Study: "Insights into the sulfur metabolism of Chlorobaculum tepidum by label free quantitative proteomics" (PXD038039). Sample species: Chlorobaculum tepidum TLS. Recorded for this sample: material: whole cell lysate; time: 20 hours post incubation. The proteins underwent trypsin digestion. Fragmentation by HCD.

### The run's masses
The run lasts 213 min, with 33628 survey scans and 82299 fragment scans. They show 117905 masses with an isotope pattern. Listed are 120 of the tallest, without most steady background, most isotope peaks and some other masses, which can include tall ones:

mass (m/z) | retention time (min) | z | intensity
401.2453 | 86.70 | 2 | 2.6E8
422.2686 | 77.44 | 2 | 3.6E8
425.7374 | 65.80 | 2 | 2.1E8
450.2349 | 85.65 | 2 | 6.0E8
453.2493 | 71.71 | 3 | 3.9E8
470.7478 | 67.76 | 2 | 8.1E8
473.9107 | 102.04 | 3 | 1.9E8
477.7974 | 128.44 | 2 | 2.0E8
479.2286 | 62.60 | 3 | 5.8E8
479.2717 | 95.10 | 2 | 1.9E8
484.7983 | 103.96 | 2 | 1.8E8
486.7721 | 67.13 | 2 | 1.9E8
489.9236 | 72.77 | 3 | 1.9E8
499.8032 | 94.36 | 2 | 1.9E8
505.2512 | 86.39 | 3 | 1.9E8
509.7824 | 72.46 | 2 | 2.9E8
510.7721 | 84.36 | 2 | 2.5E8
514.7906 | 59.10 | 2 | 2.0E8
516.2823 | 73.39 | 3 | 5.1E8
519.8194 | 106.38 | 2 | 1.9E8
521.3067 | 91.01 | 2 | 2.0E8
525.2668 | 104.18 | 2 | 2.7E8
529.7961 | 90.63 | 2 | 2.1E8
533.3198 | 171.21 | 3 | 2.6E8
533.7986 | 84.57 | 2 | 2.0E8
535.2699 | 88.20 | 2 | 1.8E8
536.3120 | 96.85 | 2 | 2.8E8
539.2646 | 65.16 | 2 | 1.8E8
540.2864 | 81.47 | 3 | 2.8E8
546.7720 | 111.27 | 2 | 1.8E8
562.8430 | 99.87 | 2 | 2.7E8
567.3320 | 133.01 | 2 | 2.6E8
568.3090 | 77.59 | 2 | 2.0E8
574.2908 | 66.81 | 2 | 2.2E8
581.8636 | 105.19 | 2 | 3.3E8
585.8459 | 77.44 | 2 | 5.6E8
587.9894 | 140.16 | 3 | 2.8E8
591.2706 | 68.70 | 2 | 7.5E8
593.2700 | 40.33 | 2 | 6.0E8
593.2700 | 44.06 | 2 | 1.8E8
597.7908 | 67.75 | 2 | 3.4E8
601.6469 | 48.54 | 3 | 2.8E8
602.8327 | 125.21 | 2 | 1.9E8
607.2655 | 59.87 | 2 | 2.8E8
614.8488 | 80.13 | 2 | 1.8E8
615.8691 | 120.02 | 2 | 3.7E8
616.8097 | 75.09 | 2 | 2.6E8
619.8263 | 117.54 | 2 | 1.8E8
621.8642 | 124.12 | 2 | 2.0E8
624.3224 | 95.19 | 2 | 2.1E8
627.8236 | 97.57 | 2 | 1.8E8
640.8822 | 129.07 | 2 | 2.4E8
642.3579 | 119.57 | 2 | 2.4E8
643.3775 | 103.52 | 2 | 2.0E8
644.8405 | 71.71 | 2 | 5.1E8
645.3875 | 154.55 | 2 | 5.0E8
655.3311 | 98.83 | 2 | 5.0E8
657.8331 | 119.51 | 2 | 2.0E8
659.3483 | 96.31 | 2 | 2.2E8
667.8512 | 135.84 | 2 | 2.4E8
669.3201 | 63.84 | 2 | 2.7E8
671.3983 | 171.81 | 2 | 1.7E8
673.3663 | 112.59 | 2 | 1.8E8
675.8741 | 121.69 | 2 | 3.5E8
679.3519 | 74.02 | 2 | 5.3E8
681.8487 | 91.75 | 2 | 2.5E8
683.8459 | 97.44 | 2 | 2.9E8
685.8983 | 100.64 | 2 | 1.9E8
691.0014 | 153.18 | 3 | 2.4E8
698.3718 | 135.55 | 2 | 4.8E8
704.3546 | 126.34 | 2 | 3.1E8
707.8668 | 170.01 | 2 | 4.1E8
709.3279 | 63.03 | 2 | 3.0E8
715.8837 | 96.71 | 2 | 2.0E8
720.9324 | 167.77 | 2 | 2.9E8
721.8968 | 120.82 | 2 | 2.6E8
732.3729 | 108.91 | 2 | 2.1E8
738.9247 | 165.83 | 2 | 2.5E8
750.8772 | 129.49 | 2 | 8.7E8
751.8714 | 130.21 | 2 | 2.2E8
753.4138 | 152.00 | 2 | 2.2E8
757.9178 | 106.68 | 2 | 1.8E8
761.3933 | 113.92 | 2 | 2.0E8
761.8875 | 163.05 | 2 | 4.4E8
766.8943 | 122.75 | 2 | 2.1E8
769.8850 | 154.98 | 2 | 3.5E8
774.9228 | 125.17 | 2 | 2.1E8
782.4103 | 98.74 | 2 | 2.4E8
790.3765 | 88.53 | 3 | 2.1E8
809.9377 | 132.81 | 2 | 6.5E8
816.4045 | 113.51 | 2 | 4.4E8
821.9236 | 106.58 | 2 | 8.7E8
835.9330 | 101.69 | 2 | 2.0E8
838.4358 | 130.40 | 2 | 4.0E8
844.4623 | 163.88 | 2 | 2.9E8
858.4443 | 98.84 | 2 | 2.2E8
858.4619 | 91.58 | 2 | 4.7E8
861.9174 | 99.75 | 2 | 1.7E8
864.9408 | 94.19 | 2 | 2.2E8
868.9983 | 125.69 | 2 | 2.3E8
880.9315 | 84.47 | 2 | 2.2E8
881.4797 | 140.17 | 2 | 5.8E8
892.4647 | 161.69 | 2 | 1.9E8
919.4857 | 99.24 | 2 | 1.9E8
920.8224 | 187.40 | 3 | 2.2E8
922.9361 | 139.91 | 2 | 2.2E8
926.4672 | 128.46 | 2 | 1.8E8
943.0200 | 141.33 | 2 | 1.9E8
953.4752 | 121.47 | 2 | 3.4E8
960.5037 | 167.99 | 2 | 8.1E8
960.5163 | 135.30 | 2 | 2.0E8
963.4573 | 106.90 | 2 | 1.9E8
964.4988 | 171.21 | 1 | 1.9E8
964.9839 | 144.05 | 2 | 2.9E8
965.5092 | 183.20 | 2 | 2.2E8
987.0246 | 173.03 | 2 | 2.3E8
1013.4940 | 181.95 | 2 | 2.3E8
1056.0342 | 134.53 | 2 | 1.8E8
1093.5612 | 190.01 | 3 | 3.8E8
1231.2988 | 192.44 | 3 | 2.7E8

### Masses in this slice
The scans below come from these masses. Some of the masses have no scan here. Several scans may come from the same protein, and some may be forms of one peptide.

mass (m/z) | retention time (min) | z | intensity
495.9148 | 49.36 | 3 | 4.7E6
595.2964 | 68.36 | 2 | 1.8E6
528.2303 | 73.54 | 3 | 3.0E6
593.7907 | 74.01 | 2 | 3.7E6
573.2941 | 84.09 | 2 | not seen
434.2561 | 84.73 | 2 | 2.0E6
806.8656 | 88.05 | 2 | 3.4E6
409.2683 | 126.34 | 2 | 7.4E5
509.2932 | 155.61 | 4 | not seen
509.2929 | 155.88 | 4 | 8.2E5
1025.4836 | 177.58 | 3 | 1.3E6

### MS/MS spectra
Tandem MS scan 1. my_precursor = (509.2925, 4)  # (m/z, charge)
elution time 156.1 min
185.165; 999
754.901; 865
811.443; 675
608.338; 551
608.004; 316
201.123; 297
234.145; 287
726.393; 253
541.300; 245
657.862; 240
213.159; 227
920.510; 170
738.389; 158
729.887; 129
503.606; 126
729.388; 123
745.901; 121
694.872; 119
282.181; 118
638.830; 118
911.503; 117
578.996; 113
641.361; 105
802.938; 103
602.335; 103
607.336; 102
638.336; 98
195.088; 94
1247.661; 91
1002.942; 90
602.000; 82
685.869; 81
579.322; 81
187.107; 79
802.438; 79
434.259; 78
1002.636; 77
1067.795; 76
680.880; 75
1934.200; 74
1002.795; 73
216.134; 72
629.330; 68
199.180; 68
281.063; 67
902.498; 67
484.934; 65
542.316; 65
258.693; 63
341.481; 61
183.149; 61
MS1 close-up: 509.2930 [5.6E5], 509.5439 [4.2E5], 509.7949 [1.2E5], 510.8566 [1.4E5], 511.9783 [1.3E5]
Fragment ions:
- 185.165: a2+
- 754.901: y13++
- 811.443: y14++
- 608.338: y16+++ iso1
- 608.004: y16+++
- 201.123: internal SI
- 234.145: y2+
- 726.393: y12++
- 541.300: y14+++
- 657.862: y11++
- 213.159: b2+
- 920.510: y8+
- 503.606: y13+++
- 745.901: y13-H2O++
- 282.181: b3-H2O+
- 911.503: y16++
- 578.996: y15+++
- 802.938: y14-NH3++
- 607.336: y10++
- 195.088: internal GH
- 187.107: internal VS
- 802.438: y14-H2O++
- 434.259: y4+
- 216.134: y2-H2O+
- 902.498: y8-H2O+
Suggested sequence: IVSIIGHTHRPLFESLSK, 99%

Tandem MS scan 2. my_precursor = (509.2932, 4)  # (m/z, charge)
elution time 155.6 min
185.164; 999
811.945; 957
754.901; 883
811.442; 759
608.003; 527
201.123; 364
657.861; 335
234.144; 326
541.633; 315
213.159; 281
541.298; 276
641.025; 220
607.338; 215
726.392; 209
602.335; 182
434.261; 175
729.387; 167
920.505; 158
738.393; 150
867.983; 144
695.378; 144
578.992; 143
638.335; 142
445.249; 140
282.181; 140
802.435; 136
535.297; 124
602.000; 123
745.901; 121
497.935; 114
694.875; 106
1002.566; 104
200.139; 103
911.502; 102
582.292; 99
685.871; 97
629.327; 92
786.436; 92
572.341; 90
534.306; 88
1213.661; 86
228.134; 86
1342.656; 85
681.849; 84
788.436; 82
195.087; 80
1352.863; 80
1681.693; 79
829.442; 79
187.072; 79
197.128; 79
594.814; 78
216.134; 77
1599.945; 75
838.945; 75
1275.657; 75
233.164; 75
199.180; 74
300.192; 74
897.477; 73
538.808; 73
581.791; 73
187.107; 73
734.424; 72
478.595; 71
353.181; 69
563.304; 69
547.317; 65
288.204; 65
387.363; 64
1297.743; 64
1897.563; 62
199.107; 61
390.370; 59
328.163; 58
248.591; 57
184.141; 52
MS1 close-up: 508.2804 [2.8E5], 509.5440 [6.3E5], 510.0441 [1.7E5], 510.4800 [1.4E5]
Same precursor as scan 1. The peaks in common include that scan's y11++, y12++, y13++, y14++, y14+++, y15+++, y16++ and y16+++.
Fragment ions:
- 185.164: a2+
- 811.945: y14++ iso1
- 754.901: y13++
- 811.442: y14++
- 608.003: y16+++
- 201.123: internal SI
- 657.861: y11++
- 234.144: y2+
- 541.633: y14+++ iso1
- 213.159: b2+
- 541.298: y14+++
- 641.025: y17+++
- 607.338: y10++
- 726.392: y12++
- 434.261: y4+
- 920.505: y8+
- 867.983: y15++
- 578.992: y15+++
- 282.181: b3-H2O+
- 802.435: y14-H2O++
- 745.901: y13-H2O++
- 911.502: y16++
- 534.306: b14+++
- 1213.661: y10+
- 195.087: internal GH
- 216.134: y2-H2O+
- 300.192: b3+
- 538.808: y9++
- 187.107: internal VS
- 563.304: y5+
Suggested sequence: IVSIIGHTHRPLFESLSK, 99%

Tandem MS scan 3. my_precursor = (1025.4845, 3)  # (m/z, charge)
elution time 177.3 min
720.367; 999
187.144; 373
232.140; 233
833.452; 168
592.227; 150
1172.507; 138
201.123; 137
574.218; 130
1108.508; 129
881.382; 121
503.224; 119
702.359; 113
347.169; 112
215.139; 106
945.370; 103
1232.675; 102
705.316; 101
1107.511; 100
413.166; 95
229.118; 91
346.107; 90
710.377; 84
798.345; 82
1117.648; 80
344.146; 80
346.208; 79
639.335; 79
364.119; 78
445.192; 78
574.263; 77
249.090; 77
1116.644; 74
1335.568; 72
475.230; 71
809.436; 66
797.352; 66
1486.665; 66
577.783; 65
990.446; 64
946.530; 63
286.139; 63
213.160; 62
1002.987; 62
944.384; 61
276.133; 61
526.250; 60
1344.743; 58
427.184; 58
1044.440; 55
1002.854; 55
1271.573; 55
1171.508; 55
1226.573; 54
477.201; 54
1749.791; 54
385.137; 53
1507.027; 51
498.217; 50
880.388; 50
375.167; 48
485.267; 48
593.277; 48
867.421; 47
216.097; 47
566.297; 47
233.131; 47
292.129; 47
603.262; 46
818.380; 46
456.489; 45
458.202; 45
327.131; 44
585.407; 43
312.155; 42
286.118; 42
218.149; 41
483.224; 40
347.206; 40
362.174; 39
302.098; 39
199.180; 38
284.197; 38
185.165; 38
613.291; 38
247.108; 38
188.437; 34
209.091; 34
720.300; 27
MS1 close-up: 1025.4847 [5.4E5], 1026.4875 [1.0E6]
Fragment ions: nothing assigned
Suggested sequence: none found

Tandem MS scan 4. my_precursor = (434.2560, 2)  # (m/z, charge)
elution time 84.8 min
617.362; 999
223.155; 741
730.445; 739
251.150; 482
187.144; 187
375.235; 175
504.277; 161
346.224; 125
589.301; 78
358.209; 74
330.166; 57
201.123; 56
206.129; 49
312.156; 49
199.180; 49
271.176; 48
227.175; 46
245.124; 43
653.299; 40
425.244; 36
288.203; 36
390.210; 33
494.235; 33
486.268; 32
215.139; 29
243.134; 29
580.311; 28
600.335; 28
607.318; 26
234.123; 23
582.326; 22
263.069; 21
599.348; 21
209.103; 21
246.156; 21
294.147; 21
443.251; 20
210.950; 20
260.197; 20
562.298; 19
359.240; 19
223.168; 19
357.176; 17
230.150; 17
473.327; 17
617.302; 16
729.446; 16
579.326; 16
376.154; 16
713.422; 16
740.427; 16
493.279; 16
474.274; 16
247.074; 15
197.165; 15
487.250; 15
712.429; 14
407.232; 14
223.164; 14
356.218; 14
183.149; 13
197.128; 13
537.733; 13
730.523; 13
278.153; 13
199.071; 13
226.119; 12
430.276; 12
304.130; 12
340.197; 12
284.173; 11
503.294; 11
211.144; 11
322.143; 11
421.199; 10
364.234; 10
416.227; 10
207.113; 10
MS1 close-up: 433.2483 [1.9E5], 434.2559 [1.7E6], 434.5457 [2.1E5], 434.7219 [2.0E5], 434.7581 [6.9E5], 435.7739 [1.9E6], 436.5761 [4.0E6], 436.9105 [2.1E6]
Fragment ions:
- 617.362: y5+
- 223.155: a2+
- 730.445: y6+
- 251.150: b2+
- 375.235: y3+
- 504.277: y4+
- 346.224: b3-H2O+
- 358.209: y3-NH3+
- 330.166: internal LES
- 201.123: internal SI
- 312.156: internal LES-H2O
- 199.180: internal LL-CO
- 271.176: y2-NH3+
- 227.175: internal LL
- 288.203: y2+
- 486.268: y4-H2O+
- 215.139: internal LE-CO
- 243.134: internal LE
- 580.311: b5+
- 600.335: y5-NH3+
- 599.348: y5-H2O+
- 443.251: internal LLES
- 562.298: b5-H2O+
- 713.422: y6-NH3+
- 493.279: b4+
- 487.250: y4-NH3+
- 712.429: y6-H2O+
- 356.218: internal LLE
- 364.234: b3+
Suggested sequence: HLLESIR, 99%

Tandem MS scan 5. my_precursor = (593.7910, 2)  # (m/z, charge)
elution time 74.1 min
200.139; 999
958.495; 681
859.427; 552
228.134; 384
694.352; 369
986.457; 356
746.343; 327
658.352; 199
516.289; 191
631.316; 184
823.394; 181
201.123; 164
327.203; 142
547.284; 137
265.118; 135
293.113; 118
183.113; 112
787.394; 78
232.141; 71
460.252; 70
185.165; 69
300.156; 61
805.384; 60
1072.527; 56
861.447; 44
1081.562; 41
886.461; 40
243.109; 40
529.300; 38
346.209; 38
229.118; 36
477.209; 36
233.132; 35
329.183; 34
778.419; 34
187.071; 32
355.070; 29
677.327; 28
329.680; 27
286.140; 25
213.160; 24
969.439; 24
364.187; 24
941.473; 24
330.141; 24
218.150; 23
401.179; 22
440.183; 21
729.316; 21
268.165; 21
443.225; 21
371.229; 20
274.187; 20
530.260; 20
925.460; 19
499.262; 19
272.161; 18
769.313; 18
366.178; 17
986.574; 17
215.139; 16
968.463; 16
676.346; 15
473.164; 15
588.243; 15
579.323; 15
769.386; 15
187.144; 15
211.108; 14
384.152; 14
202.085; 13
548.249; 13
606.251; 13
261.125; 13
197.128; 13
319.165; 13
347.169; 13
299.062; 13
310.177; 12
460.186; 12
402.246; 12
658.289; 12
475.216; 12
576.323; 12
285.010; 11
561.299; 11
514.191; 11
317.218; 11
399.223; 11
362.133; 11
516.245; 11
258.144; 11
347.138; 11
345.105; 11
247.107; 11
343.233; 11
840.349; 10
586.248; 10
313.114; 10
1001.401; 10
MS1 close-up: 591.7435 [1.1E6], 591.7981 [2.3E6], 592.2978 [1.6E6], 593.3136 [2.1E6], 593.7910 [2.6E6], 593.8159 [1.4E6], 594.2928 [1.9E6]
Fragment ions:
- 200.139: y2-H2O+
- 694.352: y6+
- 986.457: y8+
- 823.394: y7+
- 201.123: b2+
- 547.284: y5+
- 183.113: b2-H2O+
- 460.252: y4+
- 805.384: y7-H2O+
- 346.209: y3+
- 477.209: internal FSNQ
- 329.183: y3-NH3+
- 677.327: y6-NH3+
- 969.439: b8+
- 364.187: b3+
- 330.141: internal SNQ
- 218.150: y2+
- 401.179: internal SNQA
- 440.183: internal YEF
- 443.225: y4-NH3+
- 530.260: y5-NH3+
- 676.346: y6-H2O+
- 475.216: b4-H2O+
Suggested sequence: SIYEFSNQAK, 99%
Probable co-eluting peptide: IGEVEPTIDGR (2+, m/z 593.31): y2+ 232.141, b3+ 300.156, y3+ 347.169, b4+ 399.223, y5+ 561.299, y6+ 658.352, y7+ 787.394, y8+ 886.461, y10+ 1072.527

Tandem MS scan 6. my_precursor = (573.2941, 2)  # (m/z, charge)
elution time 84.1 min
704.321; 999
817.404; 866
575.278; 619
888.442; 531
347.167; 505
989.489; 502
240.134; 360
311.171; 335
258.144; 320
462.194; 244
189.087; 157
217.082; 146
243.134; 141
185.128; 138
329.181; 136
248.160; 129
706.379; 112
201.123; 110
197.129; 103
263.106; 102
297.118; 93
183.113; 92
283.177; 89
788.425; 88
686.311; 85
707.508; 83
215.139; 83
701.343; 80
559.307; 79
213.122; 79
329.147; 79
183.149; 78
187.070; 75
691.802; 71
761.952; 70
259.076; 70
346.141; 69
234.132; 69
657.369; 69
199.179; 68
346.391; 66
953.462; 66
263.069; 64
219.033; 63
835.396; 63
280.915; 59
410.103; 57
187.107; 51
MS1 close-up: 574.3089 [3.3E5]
Fragment ions:
- 704.321: y6+
- 817.404: y7+
- 575.278: y5+
- 888.442: y8+
- 347.167: y3+
- 989.489: y9+
- 240.134: b3-H2O+
- 311.171: b4-H2O+
- 258.144: b3+
- 462.194: y4+
- 243.134: internal LE
- 185.128: internal AL
- 329.181: b4+
- 201.123: internal VT
- 183.113: internal VT-H2O
- 686.311: y6-H2O+
- 215.139: internal LE-CO
- 953.462: b10-H2O+
Suggested sequence: GVTALEIDGDR, 99%

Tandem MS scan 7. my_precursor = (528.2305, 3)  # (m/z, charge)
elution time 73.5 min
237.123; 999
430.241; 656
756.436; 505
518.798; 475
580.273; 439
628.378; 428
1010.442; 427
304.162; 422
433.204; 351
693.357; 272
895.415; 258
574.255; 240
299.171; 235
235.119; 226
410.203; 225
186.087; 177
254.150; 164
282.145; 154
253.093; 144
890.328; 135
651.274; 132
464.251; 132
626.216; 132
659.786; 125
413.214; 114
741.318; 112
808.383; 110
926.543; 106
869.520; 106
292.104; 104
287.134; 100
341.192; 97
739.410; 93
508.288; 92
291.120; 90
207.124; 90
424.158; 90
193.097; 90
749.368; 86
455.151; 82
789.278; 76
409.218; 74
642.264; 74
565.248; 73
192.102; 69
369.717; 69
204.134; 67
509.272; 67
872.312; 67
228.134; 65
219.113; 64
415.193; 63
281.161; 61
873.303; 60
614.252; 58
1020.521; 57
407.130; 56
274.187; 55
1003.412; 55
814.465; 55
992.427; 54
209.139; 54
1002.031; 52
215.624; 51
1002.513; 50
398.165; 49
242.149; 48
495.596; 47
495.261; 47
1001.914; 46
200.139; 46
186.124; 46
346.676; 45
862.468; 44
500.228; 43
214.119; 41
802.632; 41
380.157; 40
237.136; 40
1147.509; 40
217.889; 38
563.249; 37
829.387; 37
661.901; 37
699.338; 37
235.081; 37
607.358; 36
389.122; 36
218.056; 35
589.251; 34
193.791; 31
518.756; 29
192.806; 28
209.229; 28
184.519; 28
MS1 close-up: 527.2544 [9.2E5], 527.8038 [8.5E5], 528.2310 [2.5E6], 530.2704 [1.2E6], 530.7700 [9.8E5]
Fragment ions:
- 237.123: a2+
- 580.273: y4+
- 1010.442: y8+
- 304.162: y2+
- 433.204: y3+
- 693.357: y5+
- 895.415: y7+
- 574.255: y9++
- 890.328: b8+
- 651.274: y11-NH3++
- 659.786: y11++
- 741.318: y12++
- 808.383: y6+
- 287.134: y2-NH3+
- 424.158: internal GNHD
- 455.151: internal HDSD
- 565.248: y9-H2O++
- 872.312: b8-H2O+
- 415.193: y3-H2O+
- 873.303: b8-NH3+
- 1003.412: b9+
- 992.427: y8-H2O+
- 1147.509: y9+
- 563.249: y4-NH3+
Suggested sequence: TYGNHDSDLFEER, 99%
Probable co-eluting peptide: QGIQVVPSAR (2+, m/z 527.80): b2+ 186.087, b3+ 299.171, y4+ 430.241, y6+ 628.378, y7+ 756.436, y8+ 869.520, y9+ 926.543

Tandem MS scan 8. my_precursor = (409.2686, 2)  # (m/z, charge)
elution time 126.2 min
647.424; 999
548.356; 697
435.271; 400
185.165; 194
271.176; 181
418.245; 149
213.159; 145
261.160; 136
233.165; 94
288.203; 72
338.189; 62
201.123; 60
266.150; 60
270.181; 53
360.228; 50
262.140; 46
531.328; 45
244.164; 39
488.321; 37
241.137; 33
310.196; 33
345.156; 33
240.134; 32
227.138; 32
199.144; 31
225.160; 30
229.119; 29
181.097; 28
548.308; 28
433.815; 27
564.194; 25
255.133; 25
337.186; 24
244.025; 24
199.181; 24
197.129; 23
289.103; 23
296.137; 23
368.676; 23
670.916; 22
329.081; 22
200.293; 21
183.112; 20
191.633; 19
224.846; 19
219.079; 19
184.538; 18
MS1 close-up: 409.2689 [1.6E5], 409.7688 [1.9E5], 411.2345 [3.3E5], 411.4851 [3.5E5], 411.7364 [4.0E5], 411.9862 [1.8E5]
Fragment ions:
- 647.424: y5+
- 548.356: y4+
- 435.271: y3+
- 185.165: internal VL-CO
- 271.176: y2-NH3+
- 418.245: y3-NH3+
- 213.159: internal VL
- 261.160: internal LF
- 233.165: internal LF-CO
- 288.203: y2+
- 270.181: b3+
- 360.228: internal VLF
- 531.328: y4-NH3+
- 199.144: internal VV
Suggested sequence: AVVLFLR, 99%

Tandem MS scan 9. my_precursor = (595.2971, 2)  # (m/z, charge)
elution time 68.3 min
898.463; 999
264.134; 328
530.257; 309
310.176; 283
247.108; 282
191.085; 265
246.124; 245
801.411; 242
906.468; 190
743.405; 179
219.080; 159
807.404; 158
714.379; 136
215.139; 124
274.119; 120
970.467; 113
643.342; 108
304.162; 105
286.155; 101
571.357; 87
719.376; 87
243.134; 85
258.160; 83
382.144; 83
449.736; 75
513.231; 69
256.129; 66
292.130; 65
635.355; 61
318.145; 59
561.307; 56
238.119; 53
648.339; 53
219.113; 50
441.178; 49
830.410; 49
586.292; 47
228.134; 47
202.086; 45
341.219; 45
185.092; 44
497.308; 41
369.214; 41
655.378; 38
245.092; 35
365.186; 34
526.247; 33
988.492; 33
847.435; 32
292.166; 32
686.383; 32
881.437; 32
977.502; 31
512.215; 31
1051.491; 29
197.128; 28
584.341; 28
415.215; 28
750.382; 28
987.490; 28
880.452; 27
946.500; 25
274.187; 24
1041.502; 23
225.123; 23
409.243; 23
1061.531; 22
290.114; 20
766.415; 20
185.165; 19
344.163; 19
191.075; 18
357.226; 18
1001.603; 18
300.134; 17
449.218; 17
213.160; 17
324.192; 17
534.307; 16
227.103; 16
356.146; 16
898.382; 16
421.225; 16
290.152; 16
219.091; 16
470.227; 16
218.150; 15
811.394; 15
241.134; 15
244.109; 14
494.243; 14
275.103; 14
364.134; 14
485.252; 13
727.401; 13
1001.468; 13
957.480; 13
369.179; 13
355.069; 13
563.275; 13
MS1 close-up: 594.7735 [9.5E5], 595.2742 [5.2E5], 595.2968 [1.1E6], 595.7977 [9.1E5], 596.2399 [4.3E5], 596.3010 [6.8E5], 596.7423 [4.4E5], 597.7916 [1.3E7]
Fragment ions:
- 898.463: y8+
- 264.134: a2+
- 530.257: y4+
- 801.411: y7+
- 714.379: y6+
- 274.119: b2-H2O+
- 643.342: y5+
- 304.162: y2+
- 449.736: y8++
- 513.231: y4-NH3+
- 256.129: internal PSA
- 292.130: b2+
- 238.119: internal PSA-H2O
- 586.292: parent-H2O++
- 369.214: internal PSAL
- 881.437: y8-NH3+
- 880.452: y8-H2O+
- 1061.531: y9+
- 356.146: internal PEE
- 275.103: b2-NH3+
Suggested sequence: QYPSALPEER, 99%
Probable co-eluting peptide: M[Oxidation]AYGDTIM[Oxidation]VR (2+, m/z 594.77): b2+ 219.080, y2+ 274.187, b3+ 382.144, y3+ 421.225, y4+ 534.307, y5+ 635.355, y6+ 750.382, y7+ 807.404, y8+ 970.467, y9+ 1041.502

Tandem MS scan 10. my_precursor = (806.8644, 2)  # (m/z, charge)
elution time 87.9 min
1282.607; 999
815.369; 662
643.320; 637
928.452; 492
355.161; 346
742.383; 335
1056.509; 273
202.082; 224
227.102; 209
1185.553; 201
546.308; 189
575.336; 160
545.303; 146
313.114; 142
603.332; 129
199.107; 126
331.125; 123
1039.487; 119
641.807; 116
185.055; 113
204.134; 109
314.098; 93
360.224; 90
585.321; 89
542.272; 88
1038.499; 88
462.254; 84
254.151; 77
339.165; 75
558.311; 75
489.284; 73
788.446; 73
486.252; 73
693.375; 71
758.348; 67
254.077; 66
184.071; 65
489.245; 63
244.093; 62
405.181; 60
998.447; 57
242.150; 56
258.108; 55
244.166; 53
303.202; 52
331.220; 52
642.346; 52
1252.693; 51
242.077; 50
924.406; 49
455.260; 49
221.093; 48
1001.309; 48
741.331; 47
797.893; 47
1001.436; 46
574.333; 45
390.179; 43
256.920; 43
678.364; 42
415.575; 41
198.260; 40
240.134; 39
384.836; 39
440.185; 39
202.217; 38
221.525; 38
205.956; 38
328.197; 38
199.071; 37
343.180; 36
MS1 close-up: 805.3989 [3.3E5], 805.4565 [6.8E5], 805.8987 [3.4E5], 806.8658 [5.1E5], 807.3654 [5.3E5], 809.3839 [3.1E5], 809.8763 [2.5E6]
Fragment ions:
- 1282.607: y11+
- 815.369: y7+
- 643.320: y5+
- 928.452: y8+
- 355.161: internal PEQ
- 1056.509: y9+
- 202.082: b2+
- 227.102: internal EP
- 1185.553: y10+
- 313.114: b3-H2O+
- 199.107: internal EP-CO
- 331.125: b3+
- 1039.487: y9-NH3+
- 641.807: y11++
- 185.055: b2-NH3+
- 314.098: b3-NH3+
- 542.272: y4+
- 1038.499: y9-H2O+
- 758.348: y6+
- 184.071: b2-H2O+
- 242.150: internal QL
- 258.108: internal EQ
Suggested sequence: NSEPEQLGDTGFYR, 99%

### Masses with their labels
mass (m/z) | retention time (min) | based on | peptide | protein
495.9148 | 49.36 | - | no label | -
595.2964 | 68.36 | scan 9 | QYPSALPEER | Uncharacterized protein (Q8KE13)
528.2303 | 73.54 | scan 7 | TYGNHDSDLFEER | Uncharacterized protein (Q8KE13)
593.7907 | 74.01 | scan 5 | SIYEFSNQAK | Uncharacterized protein (Q8KE13)
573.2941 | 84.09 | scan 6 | GVTALEIDGDR | Uncharacterized protein (Q8KE13)
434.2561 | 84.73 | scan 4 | HLLESIR | Uncharacterized protein (Q8KE13)
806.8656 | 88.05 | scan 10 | NSEPEQLGDTGFYR | Uncharacterized protein (Q8KE13)
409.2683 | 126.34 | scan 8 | AVVLFLR | Uncharacterized protein (Q8KE13)
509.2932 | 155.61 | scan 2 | IVSIIGHTHRPLFESLSK | Uncharacterized protein (Q8KE13)
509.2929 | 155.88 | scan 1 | IVSIIGHTHRPLFESLSK | Uncharacterized protein (Q8KE13)
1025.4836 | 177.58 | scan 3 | no label | -

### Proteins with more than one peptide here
- Scans 1, 2, 4, 5, 6, 7, 8, 9 and 10: 8 peptides of Uncharacterized protein (CT0880, Q8KE13). These scans cover residues 158-170, 177-183, 213-219, 245-272, 286-295, 345-355 and 375-388 of its 407 residues.